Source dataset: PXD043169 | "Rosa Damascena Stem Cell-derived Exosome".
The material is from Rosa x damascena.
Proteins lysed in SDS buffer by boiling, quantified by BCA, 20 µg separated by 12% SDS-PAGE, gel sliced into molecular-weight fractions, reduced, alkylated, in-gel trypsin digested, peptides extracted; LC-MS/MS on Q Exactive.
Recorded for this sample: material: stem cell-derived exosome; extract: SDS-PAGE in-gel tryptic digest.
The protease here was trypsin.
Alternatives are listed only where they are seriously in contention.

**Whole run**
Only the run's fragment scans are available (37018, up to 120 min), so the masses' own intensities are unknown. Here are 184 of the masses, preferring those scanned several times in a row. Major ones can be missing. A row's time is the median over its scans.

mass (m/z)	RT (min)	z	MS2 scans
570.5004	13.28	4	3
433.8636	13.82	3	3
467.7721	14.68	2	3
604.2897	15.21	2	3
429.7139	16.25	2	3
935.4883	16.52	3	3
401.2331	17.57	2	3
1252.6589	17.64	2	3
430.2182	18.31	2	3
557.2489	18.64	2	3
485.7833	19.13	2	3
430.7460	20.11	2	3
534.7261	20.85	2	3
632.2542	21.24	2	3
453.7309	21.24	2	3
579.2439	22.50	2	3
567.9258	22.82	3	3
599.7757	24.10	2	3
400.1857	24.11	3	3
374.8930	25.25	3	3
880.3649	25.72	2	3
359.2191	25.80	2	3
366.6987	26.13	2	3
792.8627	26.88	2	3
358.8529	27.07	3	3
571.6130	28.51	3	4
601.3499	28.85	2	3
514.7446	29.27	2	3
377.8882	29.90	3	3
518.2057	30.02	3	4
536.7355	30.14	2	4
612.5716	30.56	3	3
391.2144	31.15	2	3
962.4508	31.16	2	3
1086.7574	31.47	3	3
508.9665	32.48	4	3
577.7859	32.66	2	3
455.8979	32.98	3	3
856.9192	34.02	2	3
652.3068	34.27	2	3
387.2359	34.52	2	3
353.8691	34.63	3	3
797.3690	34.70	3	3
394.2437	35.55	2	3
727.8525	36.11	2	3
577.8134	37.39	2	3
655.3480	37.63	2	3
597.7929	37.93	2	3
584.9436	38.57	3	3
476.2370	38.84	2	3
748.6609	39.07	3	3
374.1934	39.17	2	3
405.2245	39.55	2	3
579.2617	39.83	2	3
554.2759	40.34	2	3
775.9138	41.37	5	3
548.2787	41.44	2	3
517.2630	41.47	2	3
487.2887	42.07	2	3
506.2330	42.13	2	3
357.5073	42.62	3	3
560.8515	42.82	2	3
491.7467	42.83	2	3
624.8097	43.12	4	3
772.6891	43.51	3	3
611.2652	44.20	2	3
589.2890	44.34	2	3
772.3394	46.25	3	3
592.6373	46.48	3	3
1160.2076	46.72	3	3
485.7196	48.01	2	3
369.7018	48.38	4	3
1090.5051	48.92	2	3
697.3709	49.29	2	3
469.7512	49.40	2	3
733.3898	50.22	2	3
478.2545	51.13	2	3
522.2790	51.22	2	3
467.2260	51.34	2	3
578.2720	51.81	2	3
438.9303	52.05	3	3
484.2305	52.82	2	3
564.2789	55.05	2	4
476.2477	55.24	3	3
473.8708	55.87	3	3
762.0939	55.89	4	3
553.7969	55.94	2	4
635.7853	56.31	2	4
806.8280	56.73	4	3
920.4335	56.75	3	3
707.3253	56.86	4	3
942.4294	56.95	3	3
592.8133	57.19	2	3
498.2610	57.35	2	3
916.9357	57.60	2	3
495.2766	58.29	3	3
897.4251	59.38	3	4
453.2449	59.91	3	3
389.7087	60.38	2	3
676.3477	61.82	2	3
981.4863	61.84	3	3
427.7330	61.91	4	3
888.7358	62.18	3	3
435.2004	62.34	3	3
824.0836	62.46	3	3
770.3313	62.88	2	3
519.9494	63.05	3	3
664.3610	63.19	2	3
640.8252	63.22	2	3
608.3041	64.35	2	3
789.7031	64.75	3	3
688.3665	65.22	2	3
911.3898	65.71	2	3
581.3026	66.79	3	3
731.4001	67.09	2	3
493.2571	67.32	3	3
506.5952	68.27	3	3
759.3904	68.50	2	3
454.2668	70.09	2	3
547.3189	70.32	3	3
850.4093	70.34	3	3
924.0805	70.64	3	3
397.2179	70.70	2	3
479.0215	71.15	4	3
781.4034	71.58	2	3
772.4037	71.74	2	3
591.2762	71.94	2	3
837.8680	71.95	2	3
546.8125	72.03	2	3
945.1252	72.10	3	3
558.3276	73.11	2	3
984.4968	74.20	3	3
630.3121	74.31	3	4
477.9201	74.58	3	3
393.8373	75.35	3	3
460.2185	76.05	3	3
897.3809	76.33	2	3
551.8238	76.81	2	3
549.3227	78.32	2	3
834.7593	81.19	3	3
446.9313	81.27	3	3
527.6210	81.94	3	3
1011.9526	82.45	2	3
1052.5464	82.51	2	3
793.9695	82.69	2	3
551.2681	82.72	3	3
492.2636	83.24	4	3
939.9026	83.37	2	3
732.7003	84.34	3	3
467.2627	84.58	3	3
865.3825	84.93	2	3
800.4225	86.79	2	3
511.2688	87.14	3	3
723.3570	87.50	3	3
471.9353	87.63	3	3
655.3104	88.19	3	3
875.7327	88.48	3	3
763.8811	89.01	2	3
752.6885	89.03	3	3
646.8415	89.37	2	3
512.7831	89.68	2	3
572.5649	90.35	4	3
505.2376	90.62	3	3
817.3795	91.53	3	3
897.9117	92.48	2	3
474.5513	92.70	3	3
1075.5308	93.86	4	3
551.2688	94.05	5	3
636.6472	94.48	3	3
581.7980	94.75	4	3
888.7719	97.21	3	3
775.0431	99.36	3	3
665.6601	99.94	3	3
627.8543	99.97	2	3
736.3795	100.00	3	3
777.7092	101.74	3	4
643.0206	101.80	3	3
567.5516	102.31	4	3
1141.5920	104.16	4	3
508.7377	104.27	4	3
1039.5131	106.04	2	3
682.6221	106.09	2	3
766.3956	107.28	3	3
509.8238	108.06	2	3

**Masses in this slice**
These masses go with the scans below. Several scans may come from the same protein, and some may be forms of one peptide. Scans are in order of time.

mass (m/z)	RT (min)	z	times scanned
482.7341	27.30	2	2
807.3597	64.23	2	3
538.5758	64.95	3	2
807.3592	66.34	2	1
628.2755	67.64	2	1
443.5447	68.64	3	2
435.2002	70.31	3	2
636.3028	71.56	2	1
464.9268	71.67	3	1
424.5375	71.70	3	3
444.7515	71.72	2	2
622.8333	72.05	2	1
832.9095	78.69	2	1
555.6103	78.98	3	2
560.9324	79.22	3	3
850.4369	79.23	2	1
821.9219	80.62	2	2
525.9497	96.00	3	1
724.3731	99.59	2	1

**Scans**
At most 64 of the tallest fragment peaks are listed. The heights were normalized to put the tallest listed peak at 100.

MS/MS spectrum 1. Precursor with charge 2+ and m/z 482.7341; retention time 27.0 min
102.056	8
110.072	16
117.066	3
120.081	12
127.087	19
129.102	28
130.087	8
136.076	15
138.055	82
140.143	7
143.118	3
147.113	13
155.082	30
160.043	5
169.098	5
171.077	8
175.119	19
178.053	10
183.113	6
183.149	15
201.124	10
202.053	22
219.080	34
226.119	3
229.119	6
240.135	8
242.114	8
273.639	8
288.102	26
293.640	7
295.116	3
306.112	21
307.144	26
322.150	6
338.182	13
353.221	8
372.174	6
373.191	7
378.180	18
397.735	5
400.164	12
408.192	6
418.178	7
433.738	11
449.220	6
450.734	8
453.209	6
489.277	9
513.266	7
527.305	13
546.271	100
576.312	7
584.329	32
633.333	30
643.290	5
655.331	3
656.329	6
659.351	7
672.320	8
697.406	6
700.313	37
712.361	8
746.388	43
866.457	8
Explained peaks: {"y1": 147.113, "y2": 307.144, "y3": 378.180, "y4": 449.220, "y5": 546.271, "y5++": 273.639, "y6": 659.351, "y7": 746.388, "b2": 219.080, "b3": 306.112, "y1-H2O": 129.102, "y1-NH3": 130.087, "b2-CH4SO": 155.082, "b3-CH4SO": 242.114, "b3-H2O": 288.102, "prec-CH4SO++": 450.734, "PAA internal": 240.135, "LPAA internal": 353.221, "PAAC[Carbamidomethyl] internal": 400.164}
Hits:
#1 AM[Oxidation]SLPAAC[Carbamidomethyl]K - 99%
From: Putative plant lipid transfer protein/Par allergen (RchiOBHm_Chr7g0226231, A0A2P6PEB6, Rosa chinensis)

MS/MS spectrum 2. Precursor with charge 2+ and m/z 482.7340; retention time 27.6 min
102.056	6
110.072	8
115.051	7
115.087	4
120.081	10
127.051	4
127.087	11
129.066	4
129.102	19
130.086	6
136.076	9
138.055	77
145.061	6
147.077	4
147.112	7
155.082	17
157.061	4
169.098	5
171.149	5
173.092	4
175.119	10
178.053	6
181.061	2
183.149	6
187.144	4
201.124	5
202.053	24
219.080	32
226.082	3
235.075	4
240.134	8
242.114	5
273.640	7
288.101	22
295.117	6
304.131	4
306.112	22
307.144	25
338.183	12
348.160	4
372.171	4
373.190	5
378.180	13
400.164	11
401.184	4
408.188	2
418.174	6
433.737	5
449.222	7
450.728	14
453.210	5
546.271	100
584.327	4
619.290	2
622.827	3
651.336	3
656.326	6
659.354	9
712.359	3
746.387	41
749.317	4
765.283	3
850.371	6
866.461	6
The same precursor as scan 1. The peaks in common include scan 1's y1, y2, y3, y4, y5, y5++, y6 and y7.
Explained peaks: {"y1": 147.112, "y2": 307.144, "y3": 378.180, "y4": 449.222, "y5": 546.271, "y5++": 273.640, "y6": 659.354, "y7": 746.387, "b2": 219.080, "b3": 306.112, "y1-H2O": 129.102, "y1-NH3": 130.086, "b2-CH4SO": 155.082, "b3-CH4SO": 242.114, "b3-H2O": 288.101, "b4-H2O": 401.184, "PA internal": 169.098, "SL internal": 201.124, "M[Oxidation]S internal": 235.075, "PAA internal": 240.134, "M[Oxidation]SL internal": 348.160, "PAAC[Carbamidomethyl] internal": 400.164}
Hits:
#1 AM[Oxidation]SLPAAC[Carbamidomethyl]K - 99%
From: Putative plant lipid transfer protein/Par allergen (RchiOBHm_Chr7g0226231, A0A2P6PEB6, Rosa chinensis)

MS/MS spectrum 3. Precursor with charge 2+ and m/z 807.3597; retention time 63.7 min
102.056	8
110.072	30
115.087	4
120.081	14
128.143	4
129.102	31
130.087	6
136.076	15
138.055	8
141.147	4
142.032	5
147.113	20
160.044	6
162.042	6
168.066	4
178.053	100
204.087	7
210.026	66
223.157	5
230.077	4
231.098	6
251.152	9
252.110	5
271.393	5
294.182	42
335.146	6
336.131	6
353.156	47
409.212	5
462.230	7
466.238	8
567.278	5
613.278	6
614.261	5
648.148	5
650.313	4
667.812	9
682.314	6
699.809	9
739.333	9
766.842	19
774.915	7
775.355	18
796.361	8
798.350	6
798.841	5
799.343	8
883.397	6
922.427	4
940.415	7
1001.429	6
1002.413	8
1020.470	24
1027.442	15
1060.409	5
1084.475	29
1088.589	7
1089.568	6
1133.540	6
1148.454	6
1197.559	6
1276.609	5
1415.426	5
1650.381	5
Explained peaks: {"y1": 147.113, "y2": 294.182, "y3": 409.212, "y5": 567.278, "y8": 1001.429, "y9": 1148.454, "y11++": 699.809, "b3": 353.156, "b4": 466.238, "b5": 613.278, "b6": 799.343, "y1-H2O": 129.102, "y1-NH3": 130.087, "y6-CH4SO": 650.313, "y9-CH4SO": 1084.475, "y10-CH4SO": 1197.559, "y11-CH4SO++": 667.812, "b3-H2O": 335.146, "b3-NH3": 336.131, "prec-CH4SO++": 775.355, "prec-H2O++": 798.350, "prec-NH3++": 798.841, "Imm-H": 110.072, "Imm-F": 120.081}
Hits:
#1 TNHIM[Oxidation]WTM[Oxidation]GTDFK - 99%
From: Alpha-mannosidase (RchiOBHm_Chr7g0188771, A0A2P6P4J9, Rosa chinensis)

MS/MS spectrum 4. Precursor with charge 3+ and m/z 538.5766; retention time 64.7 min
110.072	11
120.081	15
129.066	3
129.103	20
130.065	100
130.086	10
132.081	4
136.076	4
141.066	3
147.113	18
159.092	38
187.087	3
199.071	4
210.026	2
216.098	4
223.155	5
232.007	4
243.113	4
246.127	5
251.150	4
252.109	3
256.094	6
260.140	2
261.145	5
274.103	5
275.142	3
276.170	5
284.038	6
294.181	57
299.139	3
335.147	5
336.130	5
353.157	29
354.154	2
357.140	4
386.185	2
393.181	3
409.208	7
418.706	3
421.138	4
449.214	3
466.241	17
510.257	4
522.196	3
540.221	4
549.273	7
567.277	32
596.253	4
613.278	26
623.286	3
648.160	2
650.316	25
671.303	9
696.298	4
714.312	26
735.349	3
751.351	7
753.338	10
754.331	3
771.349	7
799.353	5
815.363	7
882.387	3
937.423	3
Same neutral mass as scan 3, in a different charge state. Shared peaks include that scan's b3, b4, b5, b6, y1, y2, y3 and y5.
Explained peaks: {"y1": 147.113, "y2": 294.181, "y3": 409.208, "y4": 510.257, "y5": 567.277, "y6": 714.312, "y7": 815.363, "b2": 216.098, "b3": 353.157, "b4": 466.241, "b5": 613.278, "b6": 799.353, "y1-H2O": 129.103, "y1-NH3": 130.086, "y2-H2O": 276.170, "y6-CH4SO": 650.316, "y6-H2O": 696.298, "b2-NH3": 199.071, "b3-H2O": 335.147, "b3-NH3": 336.130, "b4-NH3": 449.214, "b5-NH3": 596.253, "b7-H2O": 882.387, "HI-CO internal": 223.155, "HI internal": 251.150, "NH internal": 252.109, "GTD-H2O internal": 256.094, "GTD internal": 274.103, "M[Oxidation]GTD internal": 421.138, "Imm-H": 110.072, "Imm-F": 120.081, "Imm-W": 159.092}
Hits:
#1 TNHIM[Oxidation]WTM[Oxidation]GTDFK - 99%
From: Alpha-mannosidase (RchiOBHm_Chr7g0188771, A0A2P6P4J9, Rosa chinensis)

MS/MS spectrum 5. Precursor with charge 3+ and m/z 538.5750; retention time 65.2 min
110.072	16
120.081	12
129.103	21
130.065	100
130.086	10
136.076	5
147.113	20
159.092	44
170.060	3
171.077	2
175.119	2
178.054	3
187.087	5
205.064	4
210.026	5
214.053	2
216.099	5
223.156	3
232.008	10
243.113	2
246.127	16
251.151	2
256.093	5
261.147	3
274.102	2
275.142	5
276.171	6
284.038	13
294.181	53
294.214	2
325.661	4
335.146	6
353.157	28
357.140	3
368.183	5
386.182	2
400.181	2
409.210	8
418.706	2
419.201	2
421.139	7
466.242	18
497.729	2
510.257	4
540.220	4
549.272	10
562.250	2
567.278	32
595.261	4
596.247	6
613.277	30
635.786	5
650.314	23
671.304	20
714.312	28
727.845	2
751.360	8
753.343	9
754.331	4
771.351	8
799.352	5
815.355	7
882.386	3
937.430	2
The same neutral mass as scan 3, at another charge. Recurring here: that scan's b3, b4, b5, b6, y1, y2, y3 and y5.
Explained peaks: {"y1": 147.113, "y2": 294.181, "y3": 409.210, "y4": 510.257, "y5": 567.278, "y6": 714.312, "y7": 815.355, "b2": 216.099, "b3": 353.157, "b4": 466.242, "b5": 613.277, "b6": 799.352, "b6++": 400.181, "y1-H2O": 129.103, "y1-NH3": 130.086, "y2-H2O": 276.171, "y5-H2O": 549.272, "y6-CH4SO": 650.314, "y7-CH4SO": 751.360, "b3-H2O": 335.146, "b5-H2O": 595.261, "b5-NH3": 596.247, "b7-H2O": 882.386, "M[Oxidation]G internal": 205.064, "HI-CO internal": 223.156, "HI internal": 251.151, "GTD-H2O internal": 256.093, "GTD internal": 274.102, "M[Oxidation]GTD internal": 421.139, "Imm-H": 110.072, "Imm-F": 120.081, "Imm-W": 159.092}
Hits:
#1 TNHIM[Oxidation]WTM[Oxidation]GTDFK - 99%
From: Alpha-mannosidase (RchiOBHm_Chr7g0188771, A0A2P6P4J9, Rosa chinensis)

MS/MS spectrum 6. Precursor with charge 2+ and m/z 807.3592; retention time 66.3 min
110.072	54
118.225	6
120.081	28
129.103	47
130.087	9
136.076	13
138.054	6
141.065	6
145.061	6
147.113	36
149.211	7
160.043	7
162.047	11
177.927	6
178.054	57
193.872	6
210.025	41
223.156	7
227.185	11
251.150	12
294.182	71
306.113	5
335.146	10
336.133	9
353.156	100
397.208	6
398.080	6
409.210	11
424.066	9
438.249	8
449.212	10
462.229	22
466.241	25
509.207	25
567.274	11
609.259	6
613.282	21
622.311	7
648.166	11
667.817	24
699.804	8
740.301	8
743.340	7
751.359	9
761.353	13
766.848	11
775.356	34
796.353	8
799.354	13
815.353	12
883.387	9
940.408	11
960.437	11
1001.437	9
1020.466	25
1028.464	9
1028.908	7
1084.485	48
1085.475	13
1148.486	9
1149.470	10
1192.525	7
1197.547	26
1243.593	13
Same neutral mass as scan 5, in a different charge state. Recurring here: that scan's b4, b5, b6, y1, y2, y3, y5 and y7.
Explained peaks: {"y1": 147.113, "y2": 294.182, "y3": 409.210, "y5": 567.274, "y7": 815.353, "y8": 1001.437, "y9": 1148.486, "y11++": 699.804, "b3": 353.156, "b4": 466.241, "b5": 613.282, "b6": 799.354, "y1-H2O": 129.103, "y1-NH3": 130.087, "y7-CH4SO": 751.359, "y11-CH4SO++": 667.817, "b3-H2O": 335.146, "b3-NH3": 336.133, "b4-NH3": 449.212, "b7-NH3": 883.387, "a4": 438.249, "prec-CH4SO++": 775.356, "HI-CO internal": 223.156, "HI internal": 251.150, "TM[Oxidation]G internal": 306.113, "Imm-H": 110.072, "Imm-F": 120.081}
Hits:
#1 TNHIM[Oxidation]WTM[Oxidation]GTDFK - 99%
From: Alpha-mannosidase (RchiOBHm_Chr7g0188771, A0A2P6P4J9, Rosa chinensis)

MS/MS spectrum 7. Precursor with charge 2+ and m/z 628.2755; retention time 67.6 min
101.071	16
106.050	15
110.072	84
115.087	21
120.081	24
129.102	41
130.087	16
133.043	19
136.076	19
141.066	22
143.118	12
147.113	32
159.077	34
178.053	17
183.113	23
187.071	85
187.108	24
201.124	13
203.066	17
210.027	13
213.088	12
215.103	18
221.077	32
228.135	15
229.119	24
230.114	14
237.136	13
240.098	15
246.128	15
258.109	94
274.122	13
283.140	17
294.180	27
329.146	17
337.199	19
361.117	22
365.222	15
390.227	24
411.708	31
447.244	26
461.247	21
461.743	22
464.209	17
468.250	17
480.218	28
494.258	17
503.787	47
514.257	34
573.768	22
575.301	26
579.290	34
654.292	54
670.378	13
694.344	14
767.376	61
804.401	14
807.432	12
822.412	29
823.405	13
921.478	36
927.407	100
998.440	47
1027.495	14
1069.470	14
Explained peaks: {"y1": 147.113, "y2": 294.180, "y3": 365.222, "y4": 494.258, "y5": 654.292, "y6": 767.376, "y7": 927.407, "y7++": 464.209, "y8": 998.440, "y9": 1069.470, "b2": 187.071, "b3": 258.109, "b4": 329.146, "y1-H2O": 129.102, "y1-NH3": 130.087, "b3-H2O": 240.098, "a2": 159.077, "a3": 230.114, "C[Carbamidomethyl]EA internal": 361.117, "Imm-F": 120.081, "Imm-C(cam)": 133.043}
Hits:
#1 ADAAC[Carbamidomethyl]LC[Carbamidomethyl]EAFK - 99%
From: Putative plant lipid transfer protein/Par allergen (RchiOBHm_Chr7g0226231, A0A2P6PEB6, Rosa chinensis)

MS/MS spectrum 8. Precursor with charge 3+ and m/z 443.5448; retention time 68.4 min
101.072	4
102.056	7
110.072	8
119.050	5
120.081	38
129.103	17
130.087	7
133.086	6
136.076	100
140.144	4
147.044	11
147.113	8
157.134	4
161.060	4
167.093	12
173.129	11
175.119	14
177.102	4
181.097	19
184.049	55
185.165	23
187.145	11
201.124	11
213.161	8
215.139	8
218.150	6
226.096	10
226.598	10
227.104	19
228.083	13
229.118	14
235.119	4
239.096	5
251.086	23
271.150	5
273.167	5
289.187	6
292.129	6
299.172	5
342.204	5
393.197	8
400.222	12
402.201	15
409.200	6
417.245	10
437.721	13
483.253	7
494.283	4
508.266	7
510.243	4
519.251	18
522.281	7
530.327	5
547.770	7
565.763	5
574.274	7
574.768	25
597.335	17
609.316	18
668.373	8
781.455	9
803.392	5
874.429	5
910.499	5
Explained peaks: {"y1": 175.119, "y3": 508.266, "y4": 609.316, "y5": 803.392, "y5++": 402.201, "y6": 874.429, "y6++": 437.721, "y7++": 519.251, "b2": 292.129, "y5-H2O++": 393.197, "y7-H2O++": 510.243, "y8-H2O++": 574.274, "y8-NH3++": 574.768, "Imm-Q": 101.072, "Imm-H": 110.072, "Imm-F": 120.081, "Imm-Y": 136.076}
Hits:
#1 YQYAH[Carbamidomethyl]TWFR - 90%
From: Alpha-mannosidase (RchiOBHm_Chr7g0188771, A0A2P6P4J9, Rosa chinensis)

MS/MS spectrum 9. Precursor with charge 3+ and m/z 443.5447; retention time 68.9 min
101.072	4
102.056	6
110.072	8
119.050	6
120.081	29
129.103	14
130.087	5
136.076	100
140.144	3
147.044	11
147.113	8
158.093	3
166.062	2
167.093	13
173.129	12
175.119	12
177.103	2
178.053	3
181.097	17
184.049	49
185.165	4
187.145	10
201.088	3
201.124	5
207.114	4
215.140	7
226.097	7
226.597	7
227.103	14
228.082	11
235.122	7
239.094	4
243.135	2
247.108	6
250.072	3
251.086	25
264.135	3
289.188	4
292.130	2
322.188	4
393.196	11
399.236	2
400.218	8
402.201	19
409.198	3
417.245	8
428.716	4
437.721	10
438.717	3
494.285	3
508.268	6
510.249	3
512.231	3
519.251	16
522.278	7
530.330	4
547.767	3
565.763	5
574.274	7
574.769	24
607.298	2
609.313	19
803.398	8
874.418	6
The same precursor as scan 8. Shared peaks include that scan's b2, y1, y3, y4, y5, y5++, y6++ and y7++.
Explained peaks: {"y1": 175.119, "y2": 322.188, "y3": 508.268, "y4": 609.313, "y5": 803.398, "y5++": 402.201, "y6++": 437.721, "y7++": 519.251, "b2": 292.130, "y1-NH3": 158.093, "y5-H2O++": 393.196, "y6-H2O++": 428.716, "y7-H2O++": 510.249, "y8-H2O++": 574.274, "y8-NH3++": 574.769, "a2": 264.135, "Imm-Q": 101.072, "Imm-H": 110.072, "Imm-F": 120.081, "Imm-Y": 136.076}
Hits:
#1 YQYAH[Carbamidomethyl]TWFR - 90%
From: Alpha-mannosidase (RchiOBHm_Chr7g0188771, A0A2P6P4J9, Rosa chinensis)

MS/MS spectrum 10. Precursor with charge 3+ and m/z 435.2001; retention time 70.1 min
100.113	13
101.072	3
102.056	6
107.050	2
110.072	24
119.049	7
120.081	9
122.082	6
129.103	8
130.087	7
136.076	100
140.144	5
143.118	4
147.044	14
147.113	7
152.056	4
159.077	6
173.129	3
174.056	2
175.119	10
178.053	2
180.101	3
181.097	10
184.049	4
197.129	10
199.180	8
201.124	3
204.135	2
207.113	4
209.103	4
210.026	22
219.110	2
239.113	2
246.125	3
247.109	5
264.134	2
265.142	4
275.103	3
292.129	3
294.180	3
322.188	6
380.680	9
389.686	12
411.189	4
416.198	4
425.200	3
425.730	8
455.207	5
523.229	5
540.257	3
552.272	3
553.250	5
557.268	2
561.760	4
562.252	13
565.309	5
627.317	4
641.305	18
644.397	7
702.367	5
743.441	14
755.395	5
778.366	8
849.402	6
Against scan 9, this peptide measures about 25.03 Da lighter. Shared peaks include that scan's b2, y1 and y2. Moved by the same mass, divided by the ion's charge: that scan's y5 to 778.366, y5++ to 389.686, y6++ to 425.200.
Explained peaks: {"y1": 175.119, "y2": 322.188, "y3": 540.257, "y4": 641.305, "y5": 778.366, "y5++": 389.686, "y6": 849.402, "y6++": 425.200, "b2": 292.129, "y3-NH3": 523.229, "y5-H2O++": 380.680, "y6-H2O++": 416.198, "y8-H2O++": 561.760, "y8-NH3++": 562.252, "b2-NH3": 275.103, "a2": 264.134, "AH internal": 209.103, "HT internal": 239.113, "Imm-Q": 101.072, "Imm-H": 110.072, "Imm-F": 120.081, "Imm-Y": 136.076}
Hits:
#1 YQYAHTW[Dioxidation]FR - 90%
From: Alpha-mannosidase (RchiOBHm_Chr7g0188771, A0A2P6P4J9, Rosa chinensis)

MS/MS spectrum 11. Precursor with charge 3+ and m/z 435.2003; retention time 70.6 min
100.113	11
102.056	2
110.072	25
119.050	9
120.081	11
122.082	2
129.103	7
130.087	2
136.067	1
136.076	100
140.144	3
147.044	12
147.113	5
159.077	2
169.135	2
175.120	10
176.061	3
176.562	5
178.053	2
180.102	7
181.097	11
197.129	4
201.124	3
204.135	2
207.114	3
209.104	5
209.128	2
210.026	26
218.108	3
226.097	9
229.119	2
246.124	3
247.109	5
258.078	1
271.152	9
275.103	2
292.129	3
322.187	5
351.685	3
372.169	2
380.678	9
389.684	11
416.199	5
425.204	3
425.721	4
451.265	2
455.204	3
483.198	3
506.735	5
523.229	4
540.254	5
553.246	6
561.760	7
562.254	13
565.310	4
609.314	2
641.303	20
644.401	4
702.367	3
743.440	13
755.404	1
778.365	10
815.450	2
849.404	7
The same precursor as scan 10. The peaks in common include that scan's y1, y2, y3, y4, y5, y5++, y6 and y6++.
Explained peaks: {"y1": 175.120, "y2": 322.187, "y3": 540.254, "y4": 641.303, "y5": 778.365, "y5++": 389.684, "y6": 849.404, "y6++": 425.204, "y7++": 506.735, "b2": 292.129, "y3-NH3": 523.229, "y5-H2O++": 380.678, "y6-H2O++": 416.199, "y8-H2O++": 561.760, "y8-NH3++": 562.254, "b2-NH3": 275.103, "b7-NH3++": 483.198, "AH internal": 209.104, "YAH internal": 372.169, "Imm-H": 110.072, "Imm-F": 120.081, "Imm-Y": 136.076}
Hits:
#1 YQYAHTW[Dioxidation]FR - 90%
From: Alpha-mannosidase (RchiOBHm_Chr7g0188771, A0A2P6P4J9, Rosa chinensis)

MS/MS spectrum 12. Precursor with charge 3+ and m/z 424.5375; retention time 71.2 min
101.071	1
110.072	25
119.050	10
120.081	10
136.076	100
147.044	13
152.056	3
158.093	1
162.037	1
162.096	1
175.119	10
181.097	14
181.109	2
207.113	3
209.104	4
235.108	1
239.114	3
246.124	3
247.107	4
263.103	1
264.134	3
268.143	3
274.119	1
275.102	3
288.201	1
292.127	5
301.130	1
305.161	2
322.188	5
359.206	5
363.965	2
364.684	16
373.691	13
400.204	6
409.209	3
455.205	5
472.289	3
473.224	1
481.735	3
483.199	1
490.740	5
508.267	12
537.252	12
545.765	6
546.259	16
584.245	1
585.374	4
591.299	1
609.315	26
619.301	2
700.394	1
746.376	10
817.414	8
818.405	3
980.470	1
Relative to scan 9, the neutral mass is about 57.02 Da lighter. Recurring here: scan 9's b2, y1, y2, y3 and y4. Moved by the same mass, divided by the ion's charge: scan 9's y5 to 746.376, y5++ to 373.691, y6++ to 409.209, y7++ to 490.740.
Explained peaks: {"y1": 175.119, "y2": 322.188, "y3": 508.267, "y4": 609.315, "y4++": 305.161, "y5": 746.376, "y5++": 373.691, "y6": 817.414, "y6++": 409.209, "y7": 980.470, "y7++": 490.740, "b2": 292.127, "y1-NH3": 158.093, "y3-NH3++": 246.124, "y4-H2O": 591.299, "y5-H2O++": 364.684, "y6-H2O++": 400.204, "y7-H2O++": 481.735, "y8-H2O++": 545.765, "y8-NH3++": 546.259, "b2-H2O": 274.119, "b2-NH3": 275.102, "a2": 264.134, "AH-CO internal": 181.109, "YA-CO internal": 207.113, "AH internal": 209.104, "YA internal": 235.108, "HT internal": 239.114, "Imm-Q": 101.071, "Imm-H": 110.072, "Imm-F": 120.081, "Imm-Y": 136.076}
Hits:
#1 YQYAHTWFR - 99%
From: Alpha-mannosidase (RchiOBHm_Chr7g0188771, A0A2P6P4J9, Rosa chinensis)

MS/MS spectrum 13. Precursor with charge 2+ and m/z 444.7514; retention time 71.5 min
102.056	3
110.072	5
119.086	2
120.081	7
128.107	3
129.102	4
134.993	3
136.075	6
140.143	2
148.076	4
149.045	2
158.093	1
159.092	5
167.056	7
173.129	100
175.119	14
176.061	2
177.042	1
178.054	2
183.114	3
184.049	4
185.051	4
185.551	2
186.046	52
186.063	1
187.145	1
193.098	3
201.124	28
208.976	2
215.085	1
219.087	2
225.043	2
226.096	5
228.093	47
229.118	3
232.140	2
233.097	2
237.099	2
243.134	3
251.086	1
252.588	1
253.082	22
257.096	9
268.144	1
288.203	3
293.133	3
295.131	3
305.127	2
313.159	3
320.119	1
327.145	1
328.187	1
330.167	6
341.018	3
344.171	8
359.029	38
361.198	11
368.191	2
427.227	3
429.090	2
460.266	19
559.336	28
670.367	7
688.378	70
Explained peaks: {"y1": 175.119, "y2": 361.198, "y3": 460.266, "y4": 559.336, "y5": 688.378, "b2": 201.124, "b3": 330.167, "y1-NH3": 158.093, "y2-NH3": 344.171, "y5-H2O": 670.367, "b2-H2O": 183.114, "a2": 173.129, "EV internal": 229.118, "LE internal": 243.134, "EVV internal": 328.187, "Imm-E": 102.056, "Imm-W": 159.092}
Hits:
#1 SLEVVWR - 95%
From: Alpha-mannosidase (RchiOBHm_Chr7g0188771, A0A2P6P4J9, Rosa chinensis)

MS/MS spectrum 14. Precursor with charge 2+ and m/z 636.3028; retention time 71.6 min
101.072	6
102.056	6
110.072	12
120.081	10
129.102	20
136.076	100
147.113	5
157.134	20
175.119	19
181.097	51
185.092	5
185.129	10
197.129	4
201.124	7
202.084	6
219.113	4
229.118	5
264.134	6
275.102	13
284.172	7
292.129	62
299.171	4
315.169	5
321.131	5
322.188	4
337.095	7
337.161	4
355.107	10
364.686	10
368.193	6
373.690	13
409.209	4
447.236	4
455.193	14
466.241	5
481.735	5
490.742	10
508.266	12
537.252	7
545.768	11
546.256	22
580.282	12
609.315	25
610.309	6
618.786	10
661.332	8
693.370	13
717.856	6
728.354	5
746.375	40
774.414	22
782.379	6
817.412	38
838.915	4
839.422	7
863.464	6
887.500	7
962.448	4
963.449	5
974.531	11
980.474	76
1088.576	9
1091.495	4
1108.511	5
The same neutral mass as scan 12, at another charge and at about the same time. Recurring here: scan 12's y3, y4, y5, y5++, y6, y6++, y7 and y7++.
Explained peaks: {"y1": 175.119, "y2": 322.188, "y3": 508.266, "y4": 609.315, "y5": 746.375, "y5++": 373.690, "y6": 817.412, "y6++": 409.209, "y7": 980.474, "y7++": 490.742, "b2": 292.129, "b3": 455.193, "y5-H2O++": 364.686, "y7-NH3": 963.449, "y7-H2O++": 481.735, "y8-H2O++": 545.768, "y8-NH3++": 546.256, "b2-NH3": 275.102, "a2": 264.134, "Imm-Q": 101.072, "Imm-H": 110.072, "Imm-F": 120.081, "Imm-Y": 136.076}
Hits:
#1 YQYAHTWFR - 99%
From: Alpha-mannosidase (RchiOBHm_Chr7g0188771, A0A2P6P4J9, Rosa chinensis)
Likely also present: ALNSIIDVYHK, charge 2, m/z 636.85; its peaks: y1 147.113, b2 185.129, y2 284.172, b3 299.171, y3 447.236, y5 661.332, y6 774.414, y7 887.500, y8 974.531, y9 1088.576

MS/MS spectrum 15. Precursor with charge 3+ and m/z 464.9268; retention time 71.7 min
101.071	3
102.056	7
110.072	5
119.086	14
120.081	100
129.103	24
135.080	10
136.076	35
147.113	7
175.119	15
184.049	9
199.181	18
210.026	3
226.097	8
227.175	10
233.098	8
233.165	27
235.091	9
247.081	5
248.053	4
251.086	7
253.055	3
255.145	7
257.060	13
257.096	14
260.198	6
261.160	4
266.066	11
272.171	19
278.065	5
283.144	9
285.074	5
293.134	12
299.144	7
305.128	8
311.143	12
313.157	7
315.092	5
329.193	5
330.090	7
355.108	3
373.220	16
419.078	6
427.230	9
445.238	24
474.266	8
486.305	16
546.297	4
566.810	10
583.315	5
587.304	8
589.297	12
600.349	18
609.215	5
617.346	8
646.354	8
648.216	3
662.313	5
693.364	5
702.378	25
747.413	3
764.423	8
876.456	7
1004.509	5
Explained peaks: {"y1": 175.119, "y2": 272.171, "y3": 373.220, "y4": 486.305, "y5": 600.349, "y6": 747.413, "y7": 876.456, "y8": 1004.509, "y9++": 566.810, "b2": 261.160, "b5": 646.354, "y2-NH3": 255.145, "y5-NH3": 583.315, "b7-H2O++": 445.238, "a2": 233.165, "Imm-Q": 101.071, "Imm-E": 102.056, "Imm-F": 120.081}
Hits:
#1 FIKQEFNLTPR - 99%
From: Alpha-mannosidase (RchiOBHm_Chr7g0188771, A0A2P6P4J9, Rosa chinensis)

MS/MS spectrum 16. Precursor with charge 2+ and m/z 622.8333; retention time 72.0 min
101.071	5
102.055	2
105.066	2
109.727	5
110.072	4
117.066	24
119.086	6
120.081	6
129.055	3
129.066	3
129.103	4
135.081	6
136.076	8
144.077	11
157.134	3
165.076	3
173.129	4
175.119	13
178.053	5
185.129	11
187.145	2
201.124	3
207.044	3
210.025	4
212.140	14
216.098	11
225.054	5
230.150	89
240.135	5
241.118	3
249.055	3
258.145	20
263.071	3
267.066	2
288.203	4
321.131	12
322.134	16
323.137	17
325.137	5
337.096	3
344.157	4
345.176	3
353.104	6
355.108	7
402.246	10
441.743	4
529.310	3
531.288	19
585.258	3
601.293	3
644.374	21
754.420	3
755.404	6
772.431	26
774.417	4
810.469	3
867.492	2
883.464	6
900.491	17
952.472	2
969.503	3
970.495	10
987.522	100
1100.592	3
Explained peaks: none made
Hits: not identified

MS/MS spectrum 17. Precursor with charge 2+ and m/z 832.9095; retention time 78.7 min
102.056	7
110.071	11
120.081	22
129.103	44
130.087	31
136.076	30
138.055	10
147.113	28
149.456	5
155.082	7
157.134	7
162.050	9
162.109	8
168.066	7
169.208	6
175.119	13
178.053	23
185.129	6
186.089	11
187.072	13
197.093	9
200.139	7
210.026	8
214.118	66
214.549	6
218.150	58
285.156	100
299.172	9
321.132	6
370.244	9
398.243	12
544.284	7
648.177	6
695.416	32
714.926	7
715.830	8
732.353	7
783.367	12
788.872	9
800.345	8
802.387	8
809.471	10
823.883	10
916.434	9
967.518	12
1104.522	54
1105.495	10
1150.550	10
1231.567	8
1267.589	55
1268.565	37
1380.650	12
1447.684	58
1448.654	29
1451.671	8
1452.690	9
Explained peaks: {"y1": 147.113, "y2": 218.150, "y6": 732.353, "y8": 916.434, "y10": 1104.522, "y11": 1267.589, "y12": 1380.650, "y14++": 783.367, "b2": 214.118, "b3": 285.156, "b4": 398.243, "b13": 1447.684, "y1-H2O": 129.103, "y1-NH3": 130.087, "y2-H2O": 200.139, "b2-NH3": 197.093, "b5-NH3": 544.284, "a4": 370.244, "AL-CO internal": 157.134, "AL internal": 185.129, "NA internal": 186.089, "NAL internal": 299.172, "Imm-Y": 136.076}
Hits:
#1 VNALYSTPSIYTDAK plus a sodium ion in place of a proton (+21.982 Da), site not determined - 45%
#2 VNALYSTPSLYTDAK with a sodium ion in place of a proton (+21.982 Da); the site is not settled - 45%
These differ only by I and L, which have the same mass.
From: Alpha-mannosidase (RchiOBHm_Chr7g0188771, A0A2P6P4J9, Rosa chinensis)

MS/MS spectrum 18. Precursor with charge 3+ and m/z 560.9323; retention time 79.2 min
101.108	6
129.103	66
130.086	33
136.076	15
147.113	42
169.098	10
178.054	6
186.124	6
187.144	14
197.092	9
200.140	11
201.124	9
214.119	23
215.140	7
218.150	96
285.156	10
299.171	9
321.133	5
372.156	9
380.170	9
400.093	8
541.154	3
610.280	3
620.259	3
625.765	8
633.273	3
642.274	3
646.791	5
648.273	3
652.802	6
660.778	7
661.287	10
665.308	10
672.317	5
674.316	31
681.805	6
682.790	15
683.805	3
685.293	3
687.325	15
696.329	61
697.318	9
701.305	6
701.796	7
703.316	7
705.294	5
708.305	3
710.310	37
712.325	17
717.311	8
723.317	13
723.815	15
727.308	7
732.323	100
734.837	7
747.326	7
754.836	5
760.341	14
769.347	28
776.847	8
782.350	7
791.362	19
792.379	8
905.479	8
Explained peaks: {"y1": 147.113, "y2": 218.150, "y11++": 642.274, "y14++": 791.362, "b2": 214.119, "b3": 285.156, "y1-H2O": 129.103, "y1-NH3": 130.086, "y2-H2O": 200.140, "y2-NH3": 201.124, "y11-H2O++": 633.273, "y14-H2O++": 782.350, "b2-NH3": 197.092, "a2": 186.124, "NAL internal": 299.171, "Imm-K": 101.108, "Imm-Y": 136.076}
Hits:
#1 VNALYSTPSIYTDAK and a calcium ion in place of two protons (+37.947 Da), position not fixed by the fragments - 20%
#2 VNALYSTPSLYTDAK with a calcium ion in place of two protons (+37.947 Da); the site is not settled - 20%
These differ only by I and L, which have the same mass.
From: Alpha-mannosidase (RchiOBHm_Chr7g0188771, A0A2P6P4J9, Rosa chinensis), if the peptide is right

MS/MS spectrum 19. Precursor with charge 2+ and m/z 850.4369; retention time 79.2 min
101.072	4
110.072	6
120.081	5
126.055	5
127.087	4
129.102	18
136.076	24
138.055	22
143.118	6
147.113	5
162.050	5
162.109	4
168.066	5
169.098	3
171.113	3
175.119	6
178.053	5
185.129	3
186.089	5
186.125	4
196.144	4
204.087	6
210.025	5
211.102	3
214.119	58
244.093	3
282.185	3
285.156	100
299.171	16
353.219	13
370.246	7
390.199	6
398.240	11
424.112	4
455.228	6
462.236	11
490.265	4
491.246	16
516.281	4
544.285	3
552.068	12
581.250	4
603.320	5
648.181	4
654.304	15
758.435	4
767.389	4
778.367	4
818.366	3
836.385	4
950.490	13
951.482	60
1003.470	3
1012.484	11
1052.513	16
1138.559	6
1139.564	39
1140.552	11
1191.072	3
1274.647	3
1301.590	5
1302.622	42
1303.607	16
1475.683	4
Explained peaks: {"y1": 147.113, "y3": 390.199, "y4": 491.246, "y5": 654.304, "y6": 767.389, "y8": 951.482, "y10": 1139.564, "y11": 1302.622, "b2": 214.119, "b3": 285.156, "b4": 398.240, "y1-H2O": 129.102, "a2": 186.125, "a4": 370.246, "AL internal": 185.129, "NA internal": 186.089, "D[Carbamidomethyl]A internal": 244.093, "NAL internal": 299.171, "NALY internal": 462.236, "Imm-Y": 136.076}
Hits:
#1 VNALYSTPSIYTD[Carbamidomethyl]AK - 20%
#2 VNALYSTPSLYTD[Carbamidomethyl]AK - 20%
These differ only by I and L, which have the same mass.
From: Alpha-mannosidase (RchiOBHm_Chr7g0188771, A0A2P6P4J9, Rosa chinensis), if the peptide is right

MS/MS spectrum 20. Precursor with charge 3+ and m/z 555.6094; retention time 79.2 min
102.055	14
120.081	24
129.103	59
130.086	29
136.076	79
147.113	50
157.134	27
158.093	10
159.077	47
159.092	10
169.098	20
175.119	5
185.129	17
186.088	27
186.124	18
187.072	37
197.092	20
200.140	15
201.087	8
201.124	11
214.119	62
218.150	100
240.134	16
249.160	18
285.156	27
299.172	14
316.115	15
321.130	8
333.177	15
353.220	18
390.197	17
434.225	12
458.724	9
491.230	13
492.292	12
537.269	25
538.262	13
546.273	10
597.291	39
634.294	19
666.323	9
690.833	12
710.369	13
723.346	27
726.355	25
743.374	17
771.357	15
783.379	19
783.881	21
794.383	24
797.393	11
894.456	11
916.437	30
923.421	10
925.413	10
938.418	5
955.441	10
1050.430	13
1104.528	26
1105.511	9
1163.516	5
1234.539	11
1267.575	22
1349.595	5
Explained peaks: none made
Hits: unassigned

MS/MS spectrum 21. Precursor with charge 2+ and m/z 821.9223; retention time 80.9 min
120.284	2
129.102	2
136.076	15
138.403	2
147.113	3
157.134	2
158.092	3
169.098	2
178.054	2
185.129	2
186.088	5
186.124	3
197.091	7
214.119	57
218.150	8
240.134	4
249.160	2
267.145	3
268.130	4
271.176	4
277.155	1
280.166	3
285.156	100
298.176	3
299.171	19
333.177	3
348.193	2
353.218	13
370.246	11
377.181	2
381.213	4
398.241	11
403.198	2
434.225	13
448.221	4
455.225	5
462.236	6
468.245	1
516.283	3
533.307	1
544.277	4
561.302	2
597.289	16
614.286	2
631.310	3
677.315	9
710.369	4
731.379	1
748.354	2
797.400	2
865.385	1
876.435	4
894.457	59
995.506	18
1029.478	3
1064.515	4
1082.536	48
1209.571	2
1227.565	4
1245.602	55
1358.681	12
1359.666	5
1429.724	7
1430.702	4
Explained peaks: {"y1": 147.113, "y2": 218.150, "y3": 333.177, "y4": 434.225, "y5": 597.289, "y6": 710.369, "y7": 797.400, "y8": 894.457, "y9": 995.506, "y10": 1082.536, "y11": 1245.602, "y12": 1358.681, "y13": 1429.724, "b2": 214.119, "b3": 285.156, "b4": 398.241, "b5": 561.302, "y1-H2O": 129.102, "b2-NH3": 197.091, "b3-H2O": 267.145, "b3-NH3": 268.130, "b4-NH3": 381.213, "b5-NH3": 544.277, "b6-NH3": 631.310, "b7-H2O": 731.379, "a2": 186.124, "a4": 370.246, "a5": 533.307, "AL-CO internal": 157.134, "NA-CO internal": 158.092, "AL internal": 185.129, "NA internal": 186.088, "LY-CO internal": 249.160, "LY internal": 277.155, "PSI-H2O internal": 280.166, "PSI internal": 298.176, "NAL internal": 299.171, "ALY internal": 348.193, "NALY internal": 462.236, "PSIYTD internal": 677.315, "Imm-Y": 136.076}
Hits:
#1 VNALYSTPSIYTDAK - 50%
#2 VNALYSTPSLYTDAK - 50%
These differ only by I and L, which have the same mass.
From: Alpha-mannosidase (RchiOBHm_Chr7g0188771, A0A2P6P4J9, Rosa chinensis)

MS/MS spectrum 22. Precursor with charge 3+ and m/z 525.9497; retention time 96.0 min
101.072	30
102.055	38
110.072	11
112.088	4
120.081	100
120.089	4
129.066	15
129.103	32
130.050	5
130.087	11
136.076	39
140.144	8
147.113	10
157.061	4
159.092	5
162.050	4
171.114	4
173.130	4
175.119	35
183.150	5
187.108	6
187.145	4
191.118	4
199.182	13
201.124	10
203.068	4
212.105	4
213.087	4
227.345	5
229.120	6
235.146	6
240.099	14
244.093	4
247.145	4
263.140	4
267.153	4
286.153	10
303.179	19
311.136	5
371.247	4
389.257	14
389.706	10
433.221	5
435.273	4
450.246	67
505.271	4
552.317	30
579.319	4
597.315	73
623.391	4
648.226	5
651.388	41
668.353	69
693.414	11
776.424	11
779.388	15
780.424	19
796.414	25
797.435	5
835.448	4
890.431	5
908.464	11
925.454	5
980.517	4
Explained peaks: {"y1": 175.119, "y2": 303.179, "y3": 450.246, "y4": 597.315, "y5": 668.353, "y6": 796.414, "y7": 925.454, "b3": 389.257, "b4": 552.317, "b5": 651.388, "b6": 780.424, "y2-NH3": 286.153, "y3-NH3": 433.221, "y6-NH3": 779.388, "b3-H2O": 371.247, "a5": 623.391, "VE-CO internal": 201.124, "VE internal": 229.120, "YV-CO internal": 235.146, "YV internal": 263.140, "Imm-Q": 101.072, "Imm-E": 102.055, "Imm-R-NH3": 112.088, "Imm-F": 120.081, "Imm-Y": 136.076}
Hits:
#1 KFIYVEQAFFQR - 99%
From: Alpha-mannosidase (RchiOBHm_Chr7g0188771, A0A2P6P4J9, Rosa chinensis)

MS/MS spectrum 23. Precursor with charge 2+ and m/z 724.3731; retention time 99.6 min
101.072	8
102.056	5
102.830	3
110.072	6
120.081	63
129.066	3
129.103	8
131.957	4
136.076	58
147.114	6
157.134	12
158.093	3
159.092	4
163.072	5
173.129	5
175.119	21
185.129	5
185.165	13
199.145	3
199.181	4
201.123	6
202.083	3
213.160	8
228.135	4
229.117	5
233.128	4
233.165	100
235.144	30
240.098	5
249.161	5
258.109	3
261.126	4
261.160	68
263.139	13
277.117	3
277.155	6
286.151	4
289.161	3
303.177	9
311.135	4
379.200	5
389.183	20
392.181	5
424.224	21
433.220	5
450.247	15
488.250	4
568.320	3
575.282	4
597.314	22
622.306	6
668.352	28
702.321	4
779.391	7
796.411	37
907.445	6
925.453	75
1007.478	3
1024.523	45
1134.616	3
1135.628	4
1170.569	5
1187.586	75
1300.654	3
Against scan 22, this peptide measures about 128.10 Da lighter. Shared peaks include that scan's y1, y2, y3, y4, y5, y6 and y7. Moved by the same mass: that scan's b3 to 261.160 (b2 here), b4 to 424.224 (b3 here).
Explained peaks: {"y1": 175.119, "y2": 303.177, "y3": 450.247, "y4": 597.314, "y5": 668.352, "y6": 796.411, "y7": 925.453, "y8": 1024.523, "y9": 1187.586, "b2": 261.160, "b3": 424.224, "y1-NH3": 158.093, "y2-NH3": 286.151, "y3-NH3": 433.220, "y6-NH3": 779.391, "y7-H2O": 907.445, "y9-NH3": 1170.569, "a2": 233.165, "VE-CO internal": 201.123, "VE internal": 229.117, "YV-CO internal": 235.144, "EQ-H2O internal": 240.098, "IY-CO internal": 249.161, "EQ internal": 258.109, "YV internal": 263.139, "IY internal": 277.155, "YVE internal": 392.181, "Imm-Q": 101.072, "Imm-E": 102.056, "Imm-F": 120.081, "Imm-Y": 136.076}
Hits:
#1 FIYVEQAFFQR - 99%
From: Alpha-mannosidase (RchiOBHm_Chr7g0188771, A0A2P6P4J9, Rosa chinensis)

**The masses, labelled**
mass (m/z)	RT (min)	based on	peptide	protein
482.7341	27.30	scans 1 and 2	AM[Oxidation]SLPAAC[Carbamidomethyl]K	Putative plant lipid transfer protein/Par allergen (A0A2P6PEB6)
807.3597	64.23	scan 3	TNHIM[Oxidation]WTM[Oxidation]GTDFK	Alpha-mannosidase (A0A2P6P4J9)
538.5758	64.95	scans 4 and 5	TNHIM[Oxidation]WTM[Oxidation]GTDFK	Alpha-mannosidase (A0A2P6P4J9)
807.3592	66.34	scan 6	TNHIM[Oxidation]WTM[Oxidation]GTDFK	Alpha-mannosidase (A0A2P6P4J9)
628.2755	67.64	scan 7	ADAAC[Carbamidomethyl]LC[Carbamidomethyl]EAFK	Putative plant lipid transfer protein/Par allergen (A0A2P6PEB6)
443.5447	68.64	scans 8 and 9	YQYAH[Carbamidomethyl]TWFR	Alpha-mannosidase (A0A2P6P4J9)
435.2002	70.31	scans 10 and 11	YQYAHTW[Dioxidation]FR	Alpha-mannosidase (A0A2P6P4J9)
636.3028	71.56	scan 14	YQYAHTWFR	Alpha-mannosidase (A0A2P6P4J9)
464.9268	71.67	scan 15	FIKQEFNLTPR	Alpha-mannosidase (A0A2P6P4J9)
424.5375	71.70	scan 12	YQYAHTWFR	Alpha-mannosidase (A0A2P6P4J9)
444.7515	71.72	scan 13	SLEVVWR	Alpha-mannosidase (A0A2P6P4J9)
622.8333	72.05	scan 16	unknown	-
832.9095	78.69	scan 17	VNALYSTPSIYTDAK, carrying a sodium ion in place of a proton (+21.982 Da) at an undetermined site (I or L uncertain)	Alpha-mannosidase (A0A2P6P4J9)
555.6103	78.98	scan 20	unknown	-
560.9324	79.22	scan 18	VNALYSTPSIYTDAK with a calcium ion in place of two protons (+37.947 Da) (unlocalised) (only a guess)	Alpha-mannosidase (A0A2P6P4J9), if the peptide is right
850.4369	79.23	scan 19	VNALYSTPSIYTD[Carbamidomethyl]AK (only a guess)	Alpha-mannosidase (A0A2P6P4J9), if the peptide is right
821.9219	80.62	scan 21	VNALYSTPSIYTDAK (I or L uncertain)	Alpha-mannosidase (A0A2P6P4J9)
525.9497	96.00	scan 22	KFIYVEQAFFQR	Alpha-mannosidase (A0A2P6P4J9)
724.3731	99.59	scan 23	FIYVEQAFFQR	Alpha-mannosidase (A0A2P6P4J9)

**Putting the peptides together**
- Scans 1, 2 and 7: 2 peptides of Putative plant lipid transfer protein/Par allergen (RchiOBHm_Chr7g0226231, A0A2P6PEB6, Rosa chinensis). These scans cover residues 75-85 and 99-107 of its 186 residues.
- Scans 3, 4, 5, 6, 8, 9, 10, 11, 12, 13, 14, 15, 17, 21, 22 and 23: 7 peptides of Alpha-mannosidase (RchiOBHm_Chr7g0188771, A0A2P6P4J9, Rosa chinensis). These scans cover residues 90-101, 153-163, 208-214, 283-304 and 319-333 of its 1013 residues. Scans 18 and 19 may belong here too.